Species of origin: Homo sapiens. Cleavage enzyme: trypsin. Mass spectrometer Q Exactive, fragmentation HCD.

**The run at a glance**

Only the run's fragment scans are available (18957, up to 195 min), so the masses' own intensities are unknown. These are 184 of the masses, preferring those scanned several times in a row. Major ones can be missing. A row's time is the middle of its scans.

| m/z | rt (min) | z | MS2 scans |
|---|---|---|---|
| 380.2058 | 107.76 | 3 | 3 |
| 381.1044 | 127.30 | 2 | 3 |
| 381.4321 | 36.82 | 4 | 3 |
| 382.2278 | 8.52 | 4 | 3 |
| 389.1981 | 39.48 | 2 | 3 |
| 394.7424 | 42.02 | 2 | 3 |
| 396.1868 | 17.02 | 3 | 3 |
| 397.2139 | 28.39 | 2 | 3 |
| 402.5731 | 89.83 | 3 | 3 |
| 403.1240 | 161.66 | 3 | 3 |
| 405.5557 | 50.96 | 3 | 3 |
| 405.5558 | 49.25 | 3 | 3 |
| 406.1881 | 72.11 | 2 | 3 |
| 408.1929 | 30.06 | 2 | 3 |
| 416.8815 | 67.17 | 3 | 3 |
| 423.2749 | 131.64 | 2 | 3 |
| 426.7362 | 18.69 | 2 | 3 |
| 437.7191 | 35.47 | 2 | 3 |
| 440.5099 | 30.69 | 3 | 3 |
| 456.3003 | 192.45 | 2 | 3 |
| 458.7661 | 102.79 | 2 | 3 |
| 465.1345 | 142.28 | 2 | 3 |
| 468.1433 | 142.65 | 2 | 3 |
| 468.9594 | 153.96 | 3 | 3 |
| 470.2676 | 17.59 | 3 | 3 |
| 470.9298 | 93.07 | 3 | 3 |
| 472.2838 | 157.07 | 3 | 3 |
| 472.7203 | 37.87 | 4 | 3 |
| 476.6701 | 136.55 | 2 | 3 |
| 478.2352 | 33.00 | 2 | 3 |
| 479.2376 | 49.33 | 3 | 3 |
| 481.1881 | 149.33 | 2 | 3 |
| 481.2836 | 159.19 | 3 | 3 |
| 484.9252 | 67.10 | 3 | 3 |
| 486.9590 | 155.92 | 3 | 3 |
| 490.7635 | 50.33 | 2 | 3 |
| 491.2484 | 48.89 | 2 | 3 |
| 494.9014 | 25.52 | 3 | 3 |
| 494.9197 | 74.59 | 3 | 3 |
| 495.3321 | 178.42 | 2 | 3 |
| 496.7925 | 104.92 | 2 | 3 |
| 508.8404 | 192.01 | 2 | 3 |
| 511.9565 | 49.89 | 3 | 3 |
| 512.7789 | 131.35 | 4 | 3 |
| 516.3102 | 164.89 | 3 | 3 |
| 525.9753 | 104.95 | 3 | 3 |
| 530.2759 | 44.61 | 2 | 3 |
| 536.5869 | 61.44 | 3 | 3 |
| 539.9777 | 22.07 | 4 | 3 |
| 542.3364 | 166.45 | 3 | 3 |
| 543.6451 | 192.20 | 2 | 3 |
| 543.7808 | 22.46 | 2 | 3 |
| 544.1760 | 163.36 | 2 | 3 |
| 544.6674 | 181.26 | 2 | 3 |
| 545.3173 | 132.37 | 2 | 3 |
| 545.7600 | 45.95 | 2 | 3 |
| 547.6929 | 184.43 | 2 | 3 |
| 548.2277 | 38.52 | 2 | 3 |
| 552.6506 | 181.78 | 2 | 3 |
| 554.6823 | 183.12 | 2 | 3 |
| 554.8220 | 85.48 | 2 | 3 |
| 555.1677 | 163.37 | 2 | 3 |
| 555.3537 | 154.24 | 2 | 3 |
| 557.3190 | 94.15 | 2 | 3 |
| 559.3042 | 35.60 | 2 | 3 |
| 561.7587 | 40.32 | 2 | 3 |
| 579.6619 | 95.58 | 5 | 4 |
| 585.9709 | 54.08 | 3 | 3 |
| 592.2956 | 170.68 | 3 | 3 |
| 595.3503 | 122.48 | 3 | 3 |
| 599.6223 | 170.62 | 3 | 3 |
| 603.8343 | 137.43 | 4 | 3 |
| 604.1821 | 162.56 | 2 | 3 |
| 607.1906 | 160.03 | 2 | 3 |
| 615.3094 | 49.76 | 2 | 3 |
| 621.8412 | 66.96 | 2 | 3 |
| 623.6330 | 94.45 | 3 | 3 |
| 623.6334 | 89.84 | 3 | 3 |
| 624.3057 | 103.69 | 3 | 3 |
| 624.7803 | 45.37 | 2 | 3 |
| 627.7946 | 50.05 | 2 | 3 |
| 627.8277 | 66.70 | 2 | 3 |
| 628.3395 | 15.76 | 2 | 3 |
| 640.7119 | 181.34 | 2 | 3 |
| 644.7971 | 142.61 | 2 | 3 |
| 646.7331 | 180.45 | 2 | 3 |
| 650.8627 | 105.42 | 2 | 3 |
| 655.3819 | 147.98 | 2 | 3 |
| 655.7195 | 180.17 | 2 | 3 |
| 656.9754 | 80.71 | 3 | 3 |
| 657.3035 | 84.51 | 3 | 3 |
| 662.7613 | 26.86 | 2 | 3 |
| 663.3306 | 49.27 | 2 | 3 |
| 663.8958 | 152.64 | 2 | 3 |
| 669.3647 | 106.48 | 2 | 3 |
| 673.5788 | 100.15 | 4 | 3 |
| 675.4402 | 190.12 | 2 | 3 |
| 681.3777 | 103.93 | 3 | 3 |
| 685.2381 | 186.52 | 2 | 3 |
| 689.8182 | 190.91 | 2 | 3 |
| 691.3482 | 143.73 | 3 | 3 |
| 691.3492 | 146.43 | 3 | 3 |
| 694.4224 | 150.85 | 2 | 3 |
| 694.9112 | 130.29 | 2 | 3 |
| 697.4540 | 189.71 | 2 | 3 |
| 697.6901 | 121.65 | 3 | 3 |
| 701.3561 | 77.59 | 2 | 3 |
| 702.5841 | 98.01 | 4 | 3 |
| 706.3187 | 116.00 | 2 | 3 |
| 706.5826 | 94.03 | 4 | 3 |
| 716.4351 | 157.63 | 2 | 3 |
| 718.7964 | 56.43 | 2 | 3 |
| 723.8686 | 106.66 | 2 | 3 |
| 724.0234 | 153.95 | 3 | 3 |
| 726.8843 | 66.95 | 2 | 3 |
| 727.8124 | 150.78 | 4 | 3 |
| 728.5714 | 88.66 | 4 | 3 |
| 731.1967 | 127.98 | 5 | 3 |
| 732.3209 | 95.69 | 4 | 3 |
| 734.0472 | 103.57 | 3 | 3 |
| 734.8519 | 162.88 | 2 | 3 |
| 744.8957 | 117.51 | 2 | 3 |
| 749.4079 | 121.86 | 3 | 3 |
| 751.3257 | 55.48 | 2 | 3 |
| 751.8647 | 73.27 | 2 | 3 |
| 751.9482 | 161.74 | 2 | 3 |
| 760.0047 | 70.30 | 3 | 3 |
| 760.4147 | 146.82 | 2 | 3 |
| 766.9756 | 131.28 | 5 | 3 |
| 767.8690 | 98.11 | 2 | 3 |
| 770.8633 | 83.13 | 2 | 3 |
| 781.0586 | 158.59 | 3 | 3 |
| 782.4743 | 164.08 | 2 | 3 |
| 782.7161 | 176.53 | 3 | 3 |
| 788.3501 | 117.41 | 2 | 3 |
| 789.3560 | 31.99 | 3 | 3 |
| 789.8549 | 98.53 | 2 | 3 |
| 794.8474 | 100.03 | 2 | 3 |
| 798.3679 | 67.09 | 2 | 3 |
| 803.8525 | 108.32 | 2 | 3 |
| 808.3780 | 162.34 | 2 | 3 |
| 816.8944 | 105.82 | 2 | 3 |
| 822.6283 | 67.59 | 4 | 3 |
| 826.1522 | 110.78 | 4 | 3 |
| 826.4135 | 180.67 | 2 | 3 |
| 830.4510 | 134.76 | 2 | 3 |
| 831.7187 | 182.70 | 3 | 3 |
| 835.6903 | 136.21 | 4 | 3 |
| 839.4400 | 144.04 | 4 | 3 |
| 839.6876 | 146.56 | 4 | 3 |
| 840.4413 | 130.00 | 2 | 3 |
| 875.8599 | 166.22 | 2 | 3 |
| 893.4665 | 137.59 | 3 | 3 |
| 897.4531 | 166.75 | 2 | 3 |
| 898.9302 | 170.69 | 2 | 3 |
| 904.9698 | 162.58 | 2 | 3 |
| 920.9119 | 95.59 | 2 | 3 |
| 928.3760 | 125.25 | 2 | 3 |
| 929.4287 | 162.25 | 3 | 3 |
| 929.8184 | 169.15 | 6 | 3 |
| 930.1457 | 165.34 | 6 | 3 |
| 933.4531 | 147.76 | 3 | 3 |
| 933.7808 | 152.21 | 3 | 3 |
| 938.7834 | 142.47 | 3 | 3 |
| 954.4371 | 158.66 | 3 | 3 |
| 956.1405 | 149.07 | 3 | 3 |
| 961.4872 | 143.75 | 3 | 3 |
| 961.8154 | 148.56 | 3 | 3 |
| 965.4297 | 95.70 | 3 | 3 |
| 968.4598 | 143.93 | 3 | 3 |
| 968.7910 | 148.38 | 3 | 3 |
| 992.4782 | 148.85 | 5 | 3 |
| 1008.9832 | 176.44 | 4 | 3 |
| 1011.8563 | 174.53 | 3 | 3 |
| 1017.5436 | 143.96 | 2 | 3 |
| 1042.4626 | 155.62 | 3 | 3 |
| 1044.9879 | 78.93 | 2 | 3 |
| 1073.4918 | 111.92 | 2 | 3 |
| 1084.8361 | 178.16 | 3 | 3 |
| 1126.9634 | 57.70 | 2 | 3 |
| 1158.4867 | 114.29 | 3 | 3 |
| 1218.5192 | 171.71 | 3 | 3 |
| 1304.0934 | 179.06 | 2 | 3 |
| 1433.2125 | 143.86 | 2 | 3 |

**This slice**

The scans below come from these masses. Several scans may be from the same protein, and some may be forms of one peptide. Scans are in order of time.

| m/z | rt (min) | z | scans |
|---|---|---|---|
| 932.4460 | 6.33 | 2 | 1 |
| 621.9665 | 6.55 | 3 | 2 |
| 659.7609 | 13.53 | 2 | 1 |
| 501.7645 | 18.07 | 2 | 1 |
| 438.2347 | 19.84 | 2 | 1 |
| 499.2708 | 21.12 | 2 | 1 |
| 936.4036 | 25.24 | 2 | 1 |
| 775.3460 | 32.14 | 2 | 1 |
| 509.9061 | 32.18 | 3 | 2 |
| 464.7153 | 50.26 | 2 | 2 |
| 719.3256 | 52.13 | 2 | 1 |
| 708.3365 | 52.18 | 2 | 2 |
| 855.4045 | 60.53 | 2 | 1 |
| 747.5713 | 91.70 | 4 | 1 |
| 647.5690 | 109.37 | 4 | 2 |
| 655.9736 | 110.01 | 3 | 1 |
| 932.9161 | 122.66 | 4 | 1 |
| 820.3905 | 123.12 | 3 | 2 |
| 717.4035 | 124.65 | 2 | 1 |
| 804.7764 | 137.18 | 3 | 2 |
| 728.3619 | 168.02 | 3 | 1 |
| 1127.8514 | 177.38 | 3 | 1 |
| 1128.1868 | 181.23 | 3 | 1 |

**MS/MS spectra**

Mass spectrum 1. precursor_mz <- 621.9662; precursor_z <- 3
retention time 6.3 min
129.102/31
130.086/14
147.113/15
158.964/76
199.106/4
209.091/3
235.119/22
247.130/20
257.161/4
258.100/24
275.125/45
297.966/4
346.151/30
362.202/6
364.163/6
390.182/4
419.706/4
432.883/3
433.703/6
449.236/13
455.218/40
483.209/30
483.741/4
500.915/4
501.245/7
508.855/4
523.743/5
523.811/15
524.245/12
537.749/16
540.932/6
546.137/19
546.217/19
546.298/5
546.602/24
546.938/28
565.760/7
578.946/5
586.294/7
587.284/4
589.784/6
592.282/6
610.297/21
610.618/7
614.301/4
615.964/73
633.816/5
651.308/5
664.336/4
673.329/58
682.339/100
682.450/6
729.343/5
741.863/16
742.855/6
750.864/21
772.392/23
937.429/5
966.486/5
Sequences that fit: {"EPHHPAQTGHVSHSSQK": "near certain"}
Source protein: PHD finger protein 3 (PHF3, Q92576)
Ion assignments: y1-18 129.102; y1-17 130.086; y1 147.113; a2 199.106; b2-18 209.091; internal-PH 235.119; internal-HH-28 247.130; y2-18 257.161; internal-HH 275.125; b3-18 346.151; y3 362.202; b3 364.163; b7-18^2 390.182; y4 449.236; b4-18 483.209; y9^2 483.741; y14^3 500.915; y14^3+i 501.245; b10-18^2 537.749; y15^3 546.602; y15^3+i 546.938; y5 586.294; b11-18^2 587.284; y11-17^2 589.784; internal-PAQTGH 592.282; parent-18^3 615.964; y12^2 633.816; b6-18 651.308; y6 673.329; y13^2 682.339; y14-18^2 741.863; b14-18^2 742.855; y14^2 750.864; y7 772.392; b9-18 937.429; y9 966.486

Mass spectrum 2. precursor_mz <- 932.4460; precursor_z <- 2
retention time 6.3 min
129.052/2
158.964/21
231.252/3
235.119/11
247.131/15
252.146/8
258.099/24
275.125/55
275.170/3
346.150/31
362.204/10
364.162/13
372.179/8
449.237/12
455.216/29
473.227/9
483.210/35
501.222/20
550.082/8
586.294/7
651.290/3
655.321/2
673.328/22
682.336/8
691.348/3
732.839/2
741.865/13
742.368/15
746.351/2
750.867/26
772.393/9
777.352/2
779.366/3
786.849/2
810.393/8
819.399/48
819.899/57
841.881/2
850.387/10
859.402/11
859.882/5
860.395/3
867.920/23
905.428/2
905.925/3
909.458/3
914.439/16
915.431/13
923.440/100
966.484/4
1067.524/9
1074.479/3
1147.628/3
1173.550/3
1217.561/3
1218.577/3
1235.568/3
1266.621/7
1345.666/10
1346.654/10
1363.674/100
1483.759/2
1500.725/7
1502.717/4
Same neutral mass as scan 1, in a different charge state and at about the same time. Recurring here: scan 1's y3, y4, y5, y6, y7, y9, y13^2 and y14^2.
Sequences that fit: {"EPHHPAQTGHVSHSSQK": "near certain"}
Source protein: PHD finger protein 3 (PHF3, Q92576)
Ion assignments: internal-PH 235.119; internal-HH-28 247.131; internal-HH 275.125; y2 275.170; b3-18 346.150; y3 362.204; b3 364.162; internal-PHH 372.179; y4 449.237; a4 473.227; b4-18 483.210; b4 501.222; y5 586.294; b6-18 651.290; y6-18 655.321; y6 673.328; y13^2 682.336; y14-18^2 741.865; y14-17^2 742.368; y14^2 750.867; y7 772.393; b7-18 779.366; b15-17^2 786.849; y15-18^2 810.393; y15^2 819.399; y15^2+i 819.899; b16-18^2 850.387; b16^2 859.402; y16^2 867.920; y8 909.458; parent-18^2 923.440; y9 966.484; y10 1067.524; b10-18 1074.479; b11-18 1173.550; y12 1266.621; y13-18 1345.666; y13-17 1346.654; y13 1363.674; y14 1500.725

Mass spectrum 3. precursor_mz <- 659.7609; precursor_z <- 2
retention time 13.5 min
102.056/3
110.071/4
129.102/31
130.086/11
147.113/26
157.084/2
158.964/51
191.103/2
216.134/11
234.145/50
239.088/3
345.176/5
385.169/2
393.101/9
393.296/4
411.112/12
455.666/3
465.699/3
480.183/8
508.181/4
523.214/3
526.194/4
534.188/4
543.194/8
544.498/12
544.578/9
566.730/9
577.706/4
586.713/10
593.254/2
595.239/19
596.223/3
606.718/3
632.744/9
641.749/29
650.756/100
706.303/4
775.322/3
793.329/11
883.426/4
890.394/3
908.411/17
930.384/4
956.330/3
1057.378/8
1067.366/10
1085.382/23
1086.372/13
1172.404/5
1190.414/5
Sequences that fit: {"EGSDHSSSFESK + a sodium ion in place of a proton (+21.982 Da) (site open)": "very likely"}
Source protein: PHD finger protein 3 (PHF3, Q92576)
Ion assignments: a1 102.056; imm(H) 110.071; y1-18 129.102; y1-17 130.086; y1 147.113; y2-18 216.134; y2 234.145; y3 385.169; y8^2 465.699; b5-18 508.181; y9^2 523.214; b5 526.194; b10-18^2 534.188; b10^2 543.194; y10^2 566.730; b11-18^2 577.706; b11^2 586.713; y11^2 595.239; parent-18^2 650.756; y6 706.303; y7-18 775.322; y7 793.329; y8 930.384; a10 1057.378; b10-18 1067.366; b10 1085.382; b11 1172.404

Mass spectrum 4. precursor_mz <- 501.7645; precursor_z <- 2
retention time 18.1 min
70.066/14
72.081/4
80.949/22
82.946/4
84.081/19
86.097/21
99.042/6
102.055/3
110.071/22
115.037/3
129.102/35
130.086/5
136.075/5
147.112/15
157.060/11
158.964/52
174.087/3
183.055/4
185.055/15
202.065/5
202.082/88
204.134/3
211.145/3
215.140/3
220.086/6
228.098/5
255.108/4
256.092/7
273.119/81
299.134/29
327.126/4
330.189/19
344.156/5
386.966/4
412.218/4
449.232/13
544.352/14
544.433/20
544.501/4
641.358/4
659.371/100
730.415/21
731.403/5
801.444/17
Sequences that fit: {"SNAAPLSNTK": "near certain"}
Source protein: PHD finger protein 3 (PHF3, Q92576)
Ion assignments: imm(P) 70.066; imm(K-17) 84.081; imm(L/I) 86.097; y1-18 129.102; y1-17 130.086; y1 147.112; a2 174.087; b2-17 185.055; b2 202.082; internal-PL 211.145; b3-18 255.108; b3-17 256.092; b3 273.119; b4-17 327.126; y6^2 330.189; b4 344.156; internal-PLSN 412.218; y4 449.232; y6-18 641.358; y6 659.371; y7 730.415; y8 801.444

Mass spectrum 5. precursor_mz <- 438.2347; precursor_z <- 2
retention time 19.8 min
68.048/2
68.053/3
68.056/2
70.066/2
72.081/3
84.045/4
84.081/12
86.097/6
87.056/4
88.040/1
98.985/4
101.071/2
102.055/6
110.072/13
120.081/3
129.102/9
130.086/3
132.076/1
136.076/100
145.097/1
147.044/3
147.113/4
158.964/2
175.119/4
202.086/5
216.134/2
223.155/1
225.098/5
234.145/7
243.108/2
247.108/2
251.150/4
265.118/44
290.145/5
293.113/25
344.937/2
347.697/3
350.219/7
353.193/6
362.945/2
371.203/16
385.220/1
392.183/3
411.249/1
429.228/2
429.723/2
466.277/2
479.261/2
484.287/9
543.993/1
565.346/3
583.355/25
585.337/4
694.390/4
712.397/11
Sequences that fit: {"YEVIHSK": "near certain"}
Source protein: PHD finger protein 3 (PHF3, Q92576)
Ion assignments: imm(V) 72.081; imm(E-18) 84.045; imm(K-17) 84.081; imm(L/I) 86.097; imm(E) 102.055; imm(H) 110.072; y1-18 129.102; y1-17 130.086; imm(Y) 136.076; y1 147.113; y2-18 216.134; internal-IH-28 223.155; internal-HS 225.098; y2 234.145; internal-IH 251.150; a2 265.118; b2 293.113; y6-18^2 347.697; internal-VIH 350.219; y3-18 353.193; y3 371.203; b3 392.183; parent-18^2 429.228; parent-17^2 429.723; y4-18 466.277; internal-EVIH 479.261; y4 484.287; y5-18 565.346; y5 583.355; y6-18 694.390; y6 712.397

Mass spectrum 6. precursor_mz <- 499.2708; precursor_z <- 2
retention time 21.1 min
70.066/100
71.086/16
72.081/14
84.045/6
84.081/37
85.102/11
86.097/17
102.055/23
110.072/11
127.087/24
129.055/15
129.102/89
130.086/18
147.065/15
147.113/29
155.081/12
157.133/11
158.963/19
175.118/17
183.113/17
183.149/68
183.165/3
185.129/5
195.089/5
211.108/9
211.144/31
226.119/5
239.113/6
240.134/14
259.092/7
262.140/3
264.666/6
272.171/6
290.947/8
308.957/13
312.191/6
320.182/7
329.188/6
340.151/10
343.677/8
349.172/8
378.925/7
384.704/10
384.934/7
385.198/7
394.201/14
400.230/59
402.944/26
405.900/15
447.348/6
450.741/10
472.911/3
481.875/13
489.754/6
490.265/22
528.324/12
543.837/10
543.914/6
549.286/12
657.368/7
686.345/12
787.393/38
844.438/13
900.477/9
Sequences that fit: {"PLTHSLSDK": "near certain"}
Source protein: PHD finger protein 3 (PHF3, Q92576)
Ion assignments: imm(P) 70.066; imm(K-17) 84.081; imm(L/I) 86.097; imm(H) 110.072; y1-18 129.102; y1-17 130.086; y1 147.113; a2 183.149; b2 211.144; internal-TH 239.113; y2 262.140; b3 312.191; y6^2 343.677; y3 349.172; y7-18^2 385.198; y7^2 394.201; y8^2 450.741; parent-18^2 490.265; y5 549.286; y6 686.345; y7 787.393; y8 900.477

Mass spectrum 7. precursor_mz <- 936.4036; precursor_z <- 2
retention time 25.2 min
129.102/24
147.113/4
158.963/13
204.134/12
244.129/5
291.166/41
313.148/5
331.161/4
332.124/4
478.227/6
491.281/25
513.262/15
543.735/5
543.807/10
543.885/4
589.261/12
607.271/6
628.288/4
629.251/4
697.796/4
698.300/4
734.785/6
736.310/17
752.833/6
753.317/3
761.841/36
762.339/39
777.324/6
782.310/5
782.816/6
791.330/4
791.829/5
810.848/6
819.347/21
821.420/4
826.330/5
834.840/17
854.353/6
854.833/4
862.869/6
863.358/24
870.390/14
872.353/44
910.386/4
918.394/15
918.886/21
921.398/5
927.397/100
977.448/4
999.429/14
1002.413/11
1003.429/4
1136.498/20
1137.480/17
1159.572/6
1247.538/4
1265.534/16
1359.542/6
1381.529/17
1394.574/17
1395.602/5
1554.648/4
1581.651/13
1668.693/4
Sequences that fit: {"FSDKEEHEQNDSISGK and a sodium ion in place of a proton (+21.982 Da), position not fixed by the fragments": "very likely"}
Source protein: PHD finger protein 3 (PHF3, Q92576)
Ion assignments: y1-18 129.102; y1 147.113; y2 204.134; internal-DK 244.129; y3 291.166; internal-SDK-18 313.148; internal-SDK 331.161; b3-18 332.124; b4 478.227; y5 491.281; b5-18 589.261; b5 607.271; y6 628.288; y12^2 697.796; y12^2+i 698.300; b12^2 734.785; b6 736.310; y13-18^2 752.833; y13-17^2 753.317; y13^2 761.841; y13^2+i 762.339; b13-18^2 782.310; b13-17^2 782.816; b13^2 791.330; b13^2+i 791.829; y14-17^2 810.848; y14^2 819.347; b14-17^2 826.330; b14^2 834.840; b15-18^2 854.353; b15-17^2 854.833; y15^2 862.869; b15^2 863.358; y8 870.390; parent-18^2 927.397; y9 999.429; b8 1002.413; y10 1136.498; y11-18 1247.538; y11 1265.534; b11 1381.529; y12 1394.574; b13 1581.651; b14 1668.693

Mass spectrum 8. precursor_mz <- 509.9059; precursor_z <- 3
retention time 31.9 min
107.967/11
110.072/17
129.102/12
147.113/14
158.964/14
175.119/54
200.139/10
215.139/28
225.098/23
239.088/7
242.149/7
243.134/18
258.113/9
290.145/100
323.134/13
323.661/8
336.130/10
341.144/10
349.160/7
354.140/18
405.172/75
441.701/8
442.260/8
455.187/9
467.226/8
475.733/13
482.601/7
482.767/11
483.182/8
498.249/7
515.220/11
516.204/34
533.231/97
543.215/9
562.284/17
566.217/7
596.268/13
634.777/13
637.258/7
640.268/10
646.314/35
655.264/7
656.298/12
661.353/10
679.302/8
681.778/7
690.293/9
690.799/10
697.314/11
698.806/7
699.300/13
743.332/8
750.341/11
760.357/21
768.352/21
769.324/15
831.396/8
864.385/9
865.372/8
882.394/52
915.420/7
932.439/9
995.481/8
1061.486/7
Sequences that fit: {"IESHETANLQDDR": "near certain"}
Source protein: PHD finger protein 3 (PHF3, Q92576)
Ion assignments: imm(H) 110.072; y1 175.119; a2 215.139; internal-SH 225.098; internal-LQ 242.149; b2 243.134; y4-18^2 258.113; y2 290.145; y5^2 323.661; internal-ESH-18 336.130; b6^2 349.160; internal-ESH 354.140; y3 405.172; b8^2 441.701; internal-SHET 455.187; b4 467.226; internal-ESHE 483.182; y4-18 515.220; y4-17 516.204; y4 533.231; b5 596.268; y11-17^2 634.777; y5 646.314; b6-18 679.302; b6 697.314; y12-18^2 698.806; y12-17^2 699.300; y6-17 743.332; b7-18 750.341; y6 760.357; b7 768.352; y7 831.396; b8-18 864.385; b8-17 865.372; b8 882.394; y8-17 915.420; y8 932.439; b9 995.481; y9 1061.486

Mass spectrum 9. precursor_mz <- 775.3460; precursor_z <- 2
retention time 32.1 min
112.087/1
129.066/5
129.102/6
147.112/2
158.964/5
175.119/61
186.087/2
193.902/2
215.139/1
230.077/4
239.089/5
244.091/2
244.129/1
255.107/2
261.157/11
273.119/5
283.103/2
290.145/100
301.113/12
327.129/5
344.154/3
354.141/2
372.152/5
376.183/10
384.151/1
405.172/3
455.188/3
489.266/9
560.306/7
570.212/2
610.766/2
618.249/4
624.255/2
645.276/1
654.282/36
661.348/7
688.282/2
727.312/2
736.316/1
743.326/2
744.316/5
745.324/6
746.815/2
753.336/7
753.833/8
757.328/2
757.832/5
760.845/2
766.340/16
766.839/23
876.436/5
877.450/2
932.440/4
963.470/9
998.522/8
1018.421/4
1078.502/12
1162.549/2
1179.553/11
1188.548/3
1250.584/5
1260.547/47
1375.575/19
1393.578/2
Sequences that fit: unidentified

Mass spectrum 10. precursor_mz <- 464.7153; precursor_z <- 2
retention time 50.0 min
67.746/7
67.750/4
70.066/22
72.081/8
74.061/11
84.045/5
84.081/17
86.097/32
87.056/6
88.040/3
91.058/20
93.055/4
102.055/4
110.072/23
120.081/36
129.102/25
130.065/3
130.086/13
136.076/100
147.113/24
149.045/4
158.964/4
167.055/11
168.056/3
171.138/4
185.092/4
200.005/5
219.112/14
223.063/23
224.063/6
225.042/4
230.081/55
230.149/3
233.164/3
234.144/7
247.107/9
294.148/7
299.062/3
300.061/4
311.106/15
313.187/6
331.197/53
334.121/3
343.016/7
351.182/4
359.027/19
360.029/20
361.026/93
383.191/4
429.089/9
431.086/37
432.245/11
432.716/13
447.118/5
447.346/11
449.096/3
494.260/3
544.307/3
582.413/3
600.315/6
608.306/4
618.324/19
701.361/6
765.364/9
Sequences that fit: {"YM[+15.9949]WTPSK": "near certain"}
Source protein: PHD finger protein 3 (PHF3, Q92576)
Ion assignments: imm(P) 70.066; imm(T) 74.061; imm(K-17) 84.081; y1-18 129.102; y1-17 130.086; imm(Y) 136.076; y1 147.113; y2 234.144; b2-64 247.107; b2 311.106; y3-18 313.187; y3 331.197; y4 432.245; parent-64^2 432.716; y5-18 600.315; y5 618.324; y6-64 701.361; y6 765.364

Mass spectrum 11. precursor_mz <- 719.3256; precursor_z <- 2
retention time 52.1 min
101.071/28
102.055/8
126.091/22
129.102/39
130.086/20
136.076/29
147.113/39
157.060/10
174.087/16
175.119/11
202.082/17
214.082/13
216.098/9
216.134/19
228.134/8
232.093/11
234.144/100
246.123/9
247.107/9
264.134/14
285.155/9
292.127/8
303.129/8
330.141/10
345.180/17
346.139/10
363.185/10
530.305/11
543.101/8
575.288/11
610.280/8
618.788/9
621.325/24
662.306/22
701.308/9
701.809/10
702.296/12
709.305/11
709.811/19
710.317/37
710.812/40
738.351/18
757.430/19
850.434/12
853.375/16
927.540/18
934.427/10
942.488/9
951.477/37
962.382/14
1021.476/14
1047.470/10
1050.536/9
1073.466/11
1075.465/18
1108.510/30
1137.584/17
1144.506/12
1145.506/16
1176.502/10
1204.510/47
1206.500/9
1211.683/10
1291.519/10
Sequences that fit: unknown

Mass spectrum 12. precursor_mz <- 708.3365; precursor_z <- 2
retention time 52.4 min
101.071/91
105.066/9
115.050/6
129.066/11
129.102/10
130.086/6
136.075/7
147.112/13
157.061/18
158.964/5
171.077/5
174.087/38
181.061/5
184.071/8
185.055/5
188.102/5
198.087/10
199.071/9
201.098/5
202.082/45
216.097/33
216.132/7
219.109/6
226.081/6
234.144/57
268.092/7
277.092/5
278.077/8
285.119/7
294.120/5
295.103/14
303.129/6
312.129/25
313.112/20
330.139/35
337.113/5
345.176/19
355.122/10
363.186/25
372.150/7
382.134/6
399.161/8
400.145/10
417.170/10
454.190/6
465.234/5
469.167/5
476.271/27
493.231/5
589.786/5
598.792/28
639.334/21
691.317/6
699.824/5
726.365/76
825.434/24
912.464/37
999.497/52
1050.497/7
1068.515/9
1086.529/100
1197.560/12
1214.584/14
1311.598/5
Sequences that fit: {"NSQSSSVSYLESK": "near certain"}
Source protein: PHD finger protein 3 (PHF3, Q92576)
Ion assignments: imm(Q) 101.071; y1-18 129.102; y1-17 130.086; imm(Y) 136.075; y1 147.112; a2 174.087; b2-18 184.071; b2-17 185.055; internal-SQ-28 188.102; internal-SQ-18 198.087; b2 202.082; internal-SQ 216.097; y2-18 216.132; y2 234.144; internal-SQS-18 285.119; internal-SQS 303.129; b3-18 312.129; b3-17 313.112; b3 330.139; y3-18 345.176; y3 363.186; b4-18 399.161; b4-17 400.145; b4 417.170; y4 476.271; internal-SYLE 493.231; y11-18^2 598.792; y5 639.334; parent-17^2 699.824; y6 726.365; y7 825.434; y8 912.464; y9 999.497; y10-18 1068.515; y10 1086.529; y11-17 1197.560; y11 1214.584

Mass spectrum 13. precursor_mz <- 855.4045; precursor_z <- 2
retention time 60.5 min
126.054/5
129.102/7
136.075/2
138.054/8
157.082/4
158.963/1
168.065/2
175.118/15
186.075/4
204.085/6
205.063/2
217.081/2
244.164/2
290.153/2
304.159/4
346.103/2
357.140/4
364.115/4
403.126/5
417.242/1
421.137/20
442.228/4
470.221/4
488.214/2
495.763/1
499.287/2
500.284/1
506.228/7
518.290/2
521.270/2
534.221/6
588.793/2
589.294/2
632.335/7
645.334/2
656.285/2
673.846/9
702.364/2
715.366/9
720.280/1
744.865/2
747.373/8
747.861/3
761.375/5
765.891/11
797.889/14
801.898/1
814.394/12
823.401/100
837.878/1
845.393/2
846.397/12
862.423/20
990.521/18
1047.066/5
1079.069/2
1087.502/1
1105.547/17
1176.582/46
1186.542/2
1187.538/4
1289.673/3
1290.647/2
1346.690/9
Sequences that fit: {"DTM[+15.9949]GIADKTENTLER": "near certain"}
Source protein: PHD finger protein 3 (PHF3, Q92576)
Ion assignments: y1 175.118; internal-M[+15.9949]G 205.063; b2 217.081; y2 304.159; b3-18 346.103; b4-64 357.140; b3 364.115; b4-18 403.126; y3 417.242; b4 421.137; b5-64 470.221; y8^2 495.763; y4-18 500.284; a5 506.228; y4 518.290; b5 534.221; y10^2 588.793; y10^2+i 589.294; y5 632.335; y11^2 645.334; b7-64 656.285; y12^2 673.846; y13-64^2 715.366; b7 720.280; y13^2 747.373; y6 761.375; y14-64^2 765.891; y14^2 797.889; parent-64^2 823.401; y7-17 845.393; parent-18^2 846.397; y7 862.423; y8 990.521; y9 1105.547; y10 1176.582; y11 1289.673; y12 1346.690

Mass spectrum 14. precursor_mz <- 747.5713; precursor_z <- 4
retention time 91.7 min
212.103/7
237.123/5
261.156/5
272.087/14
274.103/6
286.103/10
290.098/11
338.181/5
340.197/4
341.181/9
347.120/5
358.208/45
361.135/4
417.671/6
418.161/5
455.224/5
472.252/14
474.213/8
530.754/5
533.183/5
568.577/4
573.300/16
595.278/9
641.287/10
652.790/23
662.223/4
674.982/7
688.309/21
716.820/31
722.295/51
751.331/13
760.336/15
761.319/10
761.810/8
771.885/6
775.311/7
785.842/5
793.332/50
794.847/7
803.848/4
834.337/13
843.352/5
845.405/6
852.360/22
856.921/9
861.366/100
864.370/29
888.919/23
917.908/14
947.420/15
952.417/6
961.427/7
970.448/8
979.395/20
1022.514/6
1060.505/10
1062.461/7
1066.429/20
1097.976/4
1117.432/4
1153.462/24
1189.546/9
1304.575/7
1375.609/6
Sequences that fit: {"LSHEDDHILEDAGSSDISSDAAC[+45.9877]TNPNK": "near certain"}
Source protein: PHD finger protein 3 (PHF3, Q92576)
Ion assignments: internal-NP 212.103; y2 261.156; internal-SSD-18 272.087; internal-SDA 274.103; internal-SSD 290.098; b3 338.181; y3-18 340.197; y3-17 341.181; internal-GSSD 347.120; y3 358.208; internal-SSDA 361.135; b7^2 417.671; y4-17 455.224; y4 472.252; b8^2 474.213; b9^2 530.754; y5 573.300; b10^2 595.278; b18^3 641.287; b11^2 652.790; b12^2 688.309; b13^2 716.820; y6 722.295; b14-18^2 751.331; b14^2 760.336; y7 793.332; b15-18^2 794.847; b15^2 803.848; b7 834.337; b16-18^2 852.360; b16^2 861.366; y8 864.370; b17^2 917.908; b8 947.420; b18-18^2 952.417; b18^2 961.427; y9 979.395; b9 1060.505; b20^2 1062.461; y10 1066.429; b21^2 1097.976; y11 1153.462; b10 1189.546; b11 1304.575; b12 1375.609

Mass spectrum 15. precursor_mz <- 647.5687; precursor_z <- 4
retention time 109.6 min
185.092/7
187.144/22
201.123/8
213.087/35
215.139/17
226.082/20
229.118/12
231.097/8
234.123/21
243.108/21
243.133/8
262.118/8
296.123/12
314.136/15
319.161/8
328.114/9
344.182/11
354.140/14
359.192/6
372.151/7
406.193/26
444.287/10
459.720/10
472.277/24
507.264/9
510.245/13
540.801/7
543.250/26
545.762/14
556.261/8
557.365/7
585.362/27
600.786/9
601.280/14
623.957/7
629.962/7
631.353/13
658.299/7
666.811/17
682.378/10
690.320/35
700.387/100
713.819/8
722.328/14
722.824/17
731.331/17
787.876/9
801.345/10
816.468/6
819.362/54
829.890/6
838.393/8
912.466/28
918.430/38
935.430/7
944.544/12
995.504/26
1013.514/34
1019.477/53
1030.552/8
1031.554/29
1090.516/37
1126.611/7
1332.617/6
Sequences that fit: {"KTEILDPDTLENQATVEFHSGDK": "near certain"}
Source protein: PHD finger protein 3 (PHF3, Q92576)
Ion assignments: internal-DP-28 185.092; internal-TL-28 187.144; internal-TV 201.123; internal-DP 213.087; internal-TL 215.139; internal-LD 229.118; internal-TE 231.097; internal-NQ 243.108; internal-EI 243.133; internal-PDT-18 296.123; internal-PDT 314.136; y3 319.161; internal-DPD 328.114; internal-TEI 344.182; internal-ENQ-18 354.140; b3 359.192; internal-ENQ 372.151; y4 406.193; y8^2 459.720; b4 472.277; b9^2 507.264; y9^2 510.245; y5 543.250; y10^2 545.762; internal-PDTLE 556.261; a5 557.365; b5 585.362; y11-18^2 600.786; y11-17^2 601.280; y17^3 629.962; y12-17^2 658.299; y12^2 666.811; b6-18 682.378; y6 690.320; b6 700.387; y13-18^2 722.328; y13-17^2 722.824; y13^2 731.331; y14^2 787.876; y7-18 801.345; y7 819.362; y15-17^2 829.890; y15^2 838.393; b8 912.466; y8 918.430; y17-18^2 935.430; b9-18 995.504; b9 1013.514; y9 1019.477; y10 1090.516; y12 1332.617

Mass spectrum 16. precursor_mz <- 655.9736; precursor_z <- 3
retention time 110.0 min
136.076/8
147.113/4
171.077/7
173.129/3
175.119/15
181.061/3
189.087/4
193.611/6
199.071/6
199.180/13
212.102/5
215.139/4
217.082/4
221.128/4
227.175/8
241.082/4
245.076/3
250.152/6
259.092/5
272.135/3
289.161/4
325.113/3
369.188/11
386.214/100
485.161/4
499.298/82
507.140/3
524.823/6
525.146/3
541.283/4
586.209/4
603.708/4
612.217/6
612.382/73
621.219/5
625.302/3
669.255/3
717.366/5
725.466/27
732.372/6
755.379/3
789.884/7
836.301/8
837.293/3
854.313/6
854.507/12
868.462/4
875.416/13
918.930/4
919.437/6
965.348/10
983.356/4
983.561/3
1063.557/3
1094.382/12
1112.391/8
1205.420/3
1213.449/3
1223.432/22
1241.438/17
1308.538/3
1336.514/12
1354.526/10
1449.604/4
Sequences that fit: {"ESGNDTIDEEELILPNR and a sodium ion in place of a proton (+21.982 Da), position not fixed by the fragments": "very likely"}
Source protein: PHD finger protein 3 (PHF3, Q92576)
Ion assignments: y1 175.119; a2 189.087; y3^2 193.611; b2-18 199.071; internal-LI-28 199.180; internal-PN 212.102; internal-TI 215.139; b2 217.082; internal-LI 227.175; internal-EE-18 241.082; y4^2 250.152; internal-EE 259.092; y2-17 272.135; y2 289.161; y3-17 369.188; y3 386.214; b5-18 485.161; y4 499.298; internal-D[+21.9819]EEE 525.146; b6-18 586.209; y5 612.382; y10^2 625.302; y6 725.466; y12^2 732.372; y13^2 789.884; b8-18 836.301; b8-17 837.293; b8 854.313; y7 854.507; y15^2 875.416; y16^2 918.930; y16^2+i 919.437; b9-18 965.348; b9 983.356; y8 983.561; b10-18 1094.382; b10 1112.391; a11 1213.449; b11-18 1223.432; b11 1241.438; b12-18 1336.514; b12 1354.526; b13-18 1449.604

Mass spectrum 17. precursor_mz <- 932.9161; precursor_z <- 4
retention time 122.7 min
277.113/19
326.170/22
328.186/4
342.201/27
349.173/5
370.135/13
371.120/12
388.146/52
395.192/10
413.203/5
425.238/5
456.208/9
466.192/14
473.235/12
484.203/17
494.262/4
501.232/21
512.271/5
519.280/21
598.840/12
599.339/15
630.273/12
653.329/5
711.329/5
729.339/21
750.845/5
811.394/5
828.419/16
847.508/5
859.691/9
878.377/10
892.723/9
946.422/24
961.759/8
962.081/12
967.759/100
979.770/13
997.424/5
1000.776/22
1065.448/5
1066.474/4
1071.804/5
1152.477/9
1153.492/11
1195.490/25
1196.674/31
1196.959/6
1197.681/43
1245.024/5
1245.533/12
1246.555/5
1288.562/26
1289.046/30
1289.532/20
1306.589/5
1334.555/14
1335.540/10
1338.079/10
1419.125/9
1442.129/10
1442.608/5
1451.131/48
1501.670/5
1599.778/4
Sequences that fit: {"N[+0.9840]SGQIEVVPEVSVSSSHSSVSSC[+45.9877]LEM[+15.9949]KDEDGLDSK": "toss-up", "NSGQ[+0.9840]IEVVPEVSVSSSHSSVSSC[+45.9877]LEM[+15.9949]KDEDGLDSK": "long shot"}
These differ only in where the modification sits.
Source protein: PHD finger protein 3 (PHF3, Q92576), if the peptide is right
Ion assignments for the leading candidate: internal-VPE 326.170; internal-EVV 328.186; internal-IEV 342.201; y3 349.173; b4-18 370.135; b4-17 371.120; b4 388.146; internal-PEVS 413.203; internal-EVVP 425.238; a5 473.235; b5-17 484.203; b5 501.232; internal-PEVSV 512.271; y5 519.280; b6 630.273; b7-18 711.329; b7 729.339; b8-17 811.394; b8 828.419; y8 878.377; y27^3 967.759; y28^3 1000.776; y10 1153.492; y22^2 1195.490; y23^2 1245.024; y23^2+i 1245.533; b25^2 1288.562; y25^2 1338.079; y27-64^2 1419.125; y27-18^2 1442.129; y27-17^2 1442.608; y27^2 1451.131

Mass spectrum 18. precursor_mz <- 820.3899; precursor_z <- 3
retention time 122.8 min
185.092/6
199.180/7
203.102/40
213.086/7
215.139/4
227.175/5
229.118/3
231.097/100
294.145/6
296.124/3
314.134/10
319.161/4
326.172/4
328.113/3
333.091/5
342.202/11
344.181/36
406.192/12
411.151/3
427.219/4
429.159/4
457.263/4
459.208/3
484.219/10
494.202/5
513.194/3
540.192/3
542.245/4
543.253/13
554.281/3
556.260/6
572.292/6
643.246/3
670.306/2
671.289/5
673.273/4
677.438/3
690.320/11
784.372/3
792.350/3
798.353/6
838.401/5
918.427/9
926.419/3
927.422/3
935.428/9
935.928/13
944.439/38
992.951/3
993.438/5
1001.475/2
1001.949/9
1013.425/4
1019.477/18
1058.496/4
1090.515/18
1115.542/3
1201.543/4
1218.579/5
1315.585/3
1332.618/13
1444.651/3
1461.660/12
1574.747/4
Relative to scan 15, the neutral mass is about 128.10 Da lighter. The peaks in common include that scan's y4, y5, y6, y8, y9, y10, y12 and y15^2. Shifted by that mass: that scan's b3 to 231.097 (b2 here), b4 to 344.181 (b3 here), b5 to 457.263 (b4 here), b6 to 572.292 (b5 here), b8 to 784.372 (b7 here).
Sequences that fit: {"TEILDPDTLENQATVEFHSGDK": "near certain"}
Source protein: PHD finger protein 3 (PHF3, Q92576)
Ion assignments: internal-IL-28 199.180; a2 203.102; b2-18 213.086; internal-TL 215.139; internal-IL 227.175; internal-LD 229.118; b2 231.097; internal-PDT-18 296.124; internal-PDT 314.134; y3 319.161; b3-18 326.172; internal-DPD 328.113; internal-ILD 342.202; b3 344.181; y4 406.192; internal-PDTL 427.219; internal-DPDT 429.159; b4 457.263; internal-DTLE 459.208; y5 543.253; b5-18 554.281; internal-PDTLE 556.260; b5 572.292; internal-PDTLEN 670.306; y6 690.320; b7 784.372; y15^2 838.401; y8 918.427; y17-18^2 935.428; y17-17^2 935.928; y17^2 944.439; y18-18^2 992.951; y18-17^2 993.438; y9-18 1001.475; y18^2 1001.949; y9 1019.477; y19^2 1058.496; y10 1090.515; y11-17 1201.543; y11 1218.579; y12-17 1315.585; y12 1332.618; y13 1461.660; y14 1574.747

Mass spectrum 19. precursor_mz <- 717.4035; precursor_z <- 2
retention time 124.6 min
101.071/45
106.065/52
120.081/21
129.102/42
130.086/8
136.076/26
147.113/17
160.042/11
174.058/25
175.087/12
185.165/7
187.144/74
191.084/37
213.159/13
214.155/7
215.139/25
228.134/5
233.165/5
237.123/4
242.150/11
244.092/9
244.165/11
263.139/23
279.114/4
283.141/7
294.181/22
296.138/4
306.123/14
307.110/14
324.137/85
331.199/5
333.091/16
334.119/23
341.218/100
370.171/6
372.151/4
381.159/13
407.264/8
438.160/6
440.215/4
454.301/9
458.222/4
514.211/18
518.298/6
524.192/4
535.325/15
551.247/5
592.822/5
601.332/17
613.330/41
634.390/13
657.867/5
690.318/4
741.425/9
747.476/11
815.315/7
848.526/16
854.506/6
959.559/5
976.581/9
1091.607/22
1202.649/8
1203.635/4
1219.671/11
Sequences that fit: {"TLQDQTLVQIFK": "near certain"}
Source protein: PHD finger protein 3 (PHF3, Q92576)
Ion assignments: imm(Q) 101.071; imm(F) 120.081; y1-18 129.102; y1-17 130.086; y1 147.113; a2 187.144; b2 215.139; y2 294.181; internal-LVQ 341.218; internal-QDQ 372.151; y3 407.264; b4-18 440.215; internal-LVQI 454.301; b4 458.222; y4-17 518.298; y4 535.325; y10-18^2 601.332; y5 634.390; y11-18^2 657.867; y6 747.476; y7 848.526; y8-17 959.559; y8 976.581; y9 1091.607; y10-17 1202.649; y10 1219.671

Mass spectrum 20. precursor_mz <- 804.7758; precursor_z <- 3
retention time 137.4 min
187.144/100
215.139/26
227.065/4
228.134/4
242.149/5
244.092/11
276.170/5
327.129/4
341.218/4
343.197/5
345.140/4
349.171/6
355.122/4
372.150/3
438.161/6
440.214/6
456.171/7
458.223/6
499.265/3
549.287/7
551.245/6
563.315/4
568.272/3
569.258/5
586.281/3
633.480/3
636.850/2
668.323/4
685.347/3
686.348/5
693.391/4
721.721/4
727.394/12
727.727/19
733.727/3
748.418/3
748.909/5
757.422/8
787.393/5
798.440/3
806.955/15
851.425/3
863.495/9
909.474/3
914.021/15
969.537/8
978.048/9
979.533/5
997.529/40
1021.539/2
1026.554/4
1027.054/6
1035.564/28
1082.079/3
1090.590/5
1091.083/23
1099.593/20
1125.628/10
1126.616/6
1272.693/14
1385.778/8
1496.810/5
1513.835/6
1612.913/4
Relative to scan 19, the neutral mass is about 978.51 Da heavier. Recurring here: scan 19's b2 and b4. Shifted by that mass: scan 19's y1 to 1125.628 (y10 here), y2 to 1272.693 (y11 here), y3 to 1385.778 (y12 here), y4 to 1513.835 (y13 here), y5 to 1612.913 (y14 here).
Sequences that fit: {"TLQDQTLVQIFKPLTHSLSDK": "near certain"}
Source protein: PHD finger protein 3 (PHF3, Q92576)
Ion assignments: a2 187.144; b2 215.139; internal-VQ 228.134; internal-LQ 242.149; internal-QD 244.092; internal-FK 276.170; internal-DQT-18 327.129; internal-LVQ 341.218; b3 343.197; internal-DQT 345.140; y3 349.171; internal-QDQ 372.150; b4-18 440.214; b4 458.223; y9^2 499.265; y5 549.287; y10^2 563.315; b5-18 568.272; b5-17 569.258; b5 586.281; y11^2 636.850; y6 686.348; y12^2 693.391; y13-17^2 748.909; y13^2 757.422; y7 787.393; y14-17^2 798.440; y14^2 806.955; y15^2 863.495; y16^2 914.021; y17-17^2 969.537; y17^2 978.048; y9 997.529; y18-18^2 1026.554; y18-17^2 1027.054; y18^2 1035.564; y19-18^2 1090.590; y19-17^2 1091.083; y19^2 1099.593; y10 1125.628; y11 1272.693; y12 1385.778; y13-17 1496.810; y13 1513.835; y14 1612.913

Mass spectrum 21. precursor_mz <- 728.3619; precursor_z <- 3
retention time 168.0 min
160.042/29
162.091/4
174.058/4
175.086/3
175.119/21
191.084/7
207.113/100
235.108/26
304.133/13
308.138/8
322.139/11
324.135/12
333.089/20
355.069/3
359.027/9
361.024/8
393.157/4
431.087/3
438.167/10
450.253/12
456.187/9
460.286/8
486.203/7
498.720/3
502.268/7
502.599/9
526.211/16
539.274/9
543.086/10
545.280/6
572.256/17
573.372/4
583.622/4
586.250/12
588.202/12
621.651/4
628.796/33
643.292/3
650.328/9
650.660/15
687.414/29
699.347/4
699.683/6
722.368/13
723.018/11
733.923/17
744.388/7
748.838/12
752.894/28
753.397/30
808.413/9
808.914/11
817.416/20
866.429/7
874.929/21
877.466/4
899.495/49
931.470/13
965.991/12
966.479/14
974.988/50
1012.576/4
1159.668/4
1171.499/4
Sequences that fit: {"SFSLDEPPLFIPDNIATIR, carrying a calcium ion in place of two protons (+37.947 Da) at an undetermined site": "very likely"}
Source protein: PHD finger protein 3 (PHF3, Q92576)
Ion assignments: y1 175.119; a2 207.113; b2 235.108; b3 322.139; y8^2 450.253; y4 460.286; y5 573.372; y17^3 650.328; y17^3+i 650.660; y6 687.414; y18^3 699.347; y18^3+i 699.683; y13^2 733.923; y14-18^2 808.413; y14-18^2+i 808.914; y14^2 817.416; y15^2 874.929; y8 899.495; y16^2 931.470; y17-18^2 965.991; y17-17^2 966.479; y17^2 974.988; y9 1012.576; b10 1171.499

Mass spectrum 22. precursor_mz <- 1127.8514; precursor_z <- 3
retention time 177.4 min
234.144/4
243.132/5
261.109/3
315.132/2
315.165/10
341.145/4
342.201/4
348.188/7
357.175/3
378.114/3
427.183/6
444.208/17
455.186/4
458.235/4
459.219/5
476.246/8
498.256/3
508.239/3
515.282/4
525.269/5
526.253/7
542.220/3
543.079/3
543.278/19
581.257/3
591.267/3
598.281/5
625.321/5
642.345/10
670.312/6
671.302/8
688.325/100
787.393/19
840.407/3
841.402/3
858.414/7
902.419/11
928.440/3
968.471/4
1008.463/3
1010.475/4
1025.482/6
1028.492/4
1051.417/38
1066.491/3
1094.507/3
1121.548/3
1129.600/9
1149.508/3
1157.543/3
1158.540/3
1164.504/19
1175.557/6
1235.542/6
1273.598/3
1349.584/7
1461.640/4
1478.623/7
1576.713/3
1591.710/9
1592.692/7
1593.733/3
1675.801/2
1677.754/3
Sequences that fit: {"SNLEVVDTSTFGPESNILENAIC[+45.9877]DVPDQNSK": "near certain"}
Source protein: PHD finger protein 3 (PHF3, Q92576)
Ion assignments: y2 234.144; internal-LE 243.132; internal-ENA 315.132; b3 315.165; internal-PDQ 341.145; internal-LEV 342.201; y3 348.188; internal-NLE 357.175; internal-IC[+45.9877]D 378.114; b4-17 427.183; b4 444.208; internal-PDQN 455.186; y4-18 458.235; y4-17 459.219; y4 476.246; a5 515.282; b5-18 525.269; b5-17 526.253; internal-PDQNS 542.220; b5 543.278; y5 591.267; b6-17 625.321; b6 642.345; y6-18 670.312; y6-17 671.302; y6 688.325; y7 787.393; b8-18 840.407; b8-17 841.402; b8 858.414; y8 902.419; b10-18 1028.492; y9 1051.417; y19^2 1066.491; y10 1164.504; b11-18 1175.557; y11 1235.542; y12 1349.584; y13 1478.623; y14 1591.710; b16 1677.754

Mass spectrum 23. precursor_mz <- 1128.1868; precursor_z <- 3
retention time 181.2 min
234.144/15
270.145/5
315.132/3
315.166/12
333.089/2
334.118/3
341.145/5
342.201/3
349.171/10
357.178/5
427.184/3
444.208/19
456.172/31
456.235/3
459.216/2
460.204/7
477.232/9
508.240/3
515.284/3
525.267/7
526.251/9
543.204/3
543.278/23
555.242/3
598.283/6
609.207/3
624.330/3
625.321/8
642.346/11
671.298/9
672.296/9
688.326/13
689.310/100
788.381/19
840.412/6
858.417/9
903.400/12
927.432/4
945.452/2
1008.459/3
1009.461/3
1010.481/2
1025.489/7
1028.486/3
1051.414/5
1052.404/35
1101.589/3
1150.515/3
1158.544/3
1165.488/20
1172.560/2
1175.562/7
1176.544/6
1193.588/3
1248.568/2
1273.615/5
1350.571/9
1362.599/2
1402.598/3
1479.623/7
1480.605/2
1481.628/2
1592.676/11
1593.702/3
Compared with scan 22, the neutral mass is about 1.01 Da heavier. Shared peaks include that scan's b3, b4, b5, b6, b8 and y2. Moved by the same mass: scan 22's y7 to 788.381, y9 to 1052.404, y10 to 1165.488, y12 to 1350.571, y13 to 1479.623.
Sequences that fit: {"SNLEVVDTSTFGPESNILENAIC[+45.9877]DVPDQN[+0.9840]SK": "near certain"}
Source protein: PHD finger protein 3 (PHF3, Q92576)
Ion assignments: y2 234.144; internal-ENA 315.132; b3 315.166; internal-PDQ 341.145; internal-LEV 342.201; y3 349.171; internal-NLE 357.178; b4-17 427.184; b4 444.208; internal-PDQN[+0.9840] 456.172; y4-18 459.216; y4-17 460.204; y4 477.232; a5 515.284; b5-18 525.267; b5-17 526.251; internal-PDQN[+0.9840]S 543.204; b5 543.278; b6-18 624.330; b6-17 625.321; b6 642.346; y6-18 671.298; y6-17 672.296; y6 689.310; y7 788.381; b8-18 840.412; b8 858.417; y8 903.400; b9-18 927.432; b9 945.452; y18-18^2 1009.461; b10-18 1028.486; y9 1052.404; y10 1165.488; b11-18 1175.562; b11-17 1176.544; b11 1193.588; y12 1350.571; y25-17^2 1362.599; y13 1479.623; y14 1592.676

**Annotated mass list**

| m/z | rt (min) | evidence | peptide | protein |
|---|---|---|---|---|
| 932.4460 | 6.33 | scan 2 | EPHHPAQTGHVSHSSQK | PHF3 |
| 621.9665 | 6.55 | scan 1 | EPHHPAQTGHVSHSSQK | PHF3 |
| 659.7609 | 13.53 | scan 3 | EGSDHSSSFESK and a sodium ion in place of a proton (+21.982 Da), position not fixed by the fragments | PHF3 |
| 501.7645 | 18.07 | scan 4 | SNAAPLSNTK | PHF3 |
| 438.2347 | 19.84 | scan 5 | YEVIHSK | PHF3 |
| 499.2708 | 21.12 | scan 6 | PLTHSLSDK | PHF3 |
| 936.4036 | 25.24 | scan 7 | FSDKEEHEQNDSISGK with a sodium ion in place of a proton (+21.982 Da) (unlocalised) | PHF3 |
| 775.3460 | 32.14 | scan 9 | not assigned | - |
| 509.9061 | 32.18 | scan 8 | IESHETANLQDDR | PHF3 |
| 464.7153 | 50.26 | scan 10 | YM[+15.9949]WTPSK | PHF3 |
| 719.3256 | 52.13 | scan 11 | not assigned | - |
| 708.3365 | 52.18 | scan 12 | NSQSSSVSYLESK | PHF3 |
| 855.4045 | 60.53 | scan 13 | DTM[+15.9949]GIADKTENTLER | PHF3 |
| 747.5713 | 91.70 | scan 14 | LSHEDDHILEDAGSSDISSDAAC[+45.9877]TNPNK | PHF3 |
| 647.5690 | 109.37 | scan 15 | KTEILDPDTLENQATVEFHSGDK | PHF3 |
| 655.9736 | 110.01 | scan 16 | ESGNDTIDEEELILPNR plus a sodium ion in place of a proton (+21.982 Da), site not determined | PHF3 |
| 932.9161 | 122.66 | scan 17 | N[+0.9840]SGQIEVVPEVSVSSSHSSVSSC[+45.9877]LEM[+15.9949]KDEDGLDSK (uncertain) | PHF3, if the peptide is right |
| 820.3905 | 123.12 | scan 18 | TEILDPDTLENQATVEFHSGDK | PHF3 |
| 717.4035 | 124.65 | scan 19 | TLQDQTLVQIFK | PHF3 |
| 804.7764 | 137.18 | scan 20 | TLQDQTLVQIFKPLTHSLSDK | PHF3 |
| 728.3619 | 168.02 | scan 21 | SFSLDEPPLFIPDNIATIR with a calcium ion in place of two protons (+37.947 Da); the site is not settled | PHF3 |
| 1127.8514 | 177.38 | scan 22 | SNLEVVDTSTFGPESNILENAIC[+45.9877]DVPDQNSK | PHF3 |
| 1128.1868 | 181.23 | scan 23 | SNLEVVDTSTFGPESNILENAIC[+45.9877]DVPDQN[+0.9840]SK | PHF3 |

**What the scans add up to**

- Scans 1, 2, 3, 4, 5, 6, 7, 8, 10, 12, 13, 14, 15, 16, 18, 19, 20, 21, 22 and 23: 18 peptides of PHD finger protein 3 (PHF3, Q92576). These scans cover residues 96-112, 150-159, 288-303, 328-355, 379-393, 419-449, 459-484, 514-520, 579-599, 609-625, 680-698, 700-718 and 776-798 of its 2039 residues. Scan 17 may belong here too.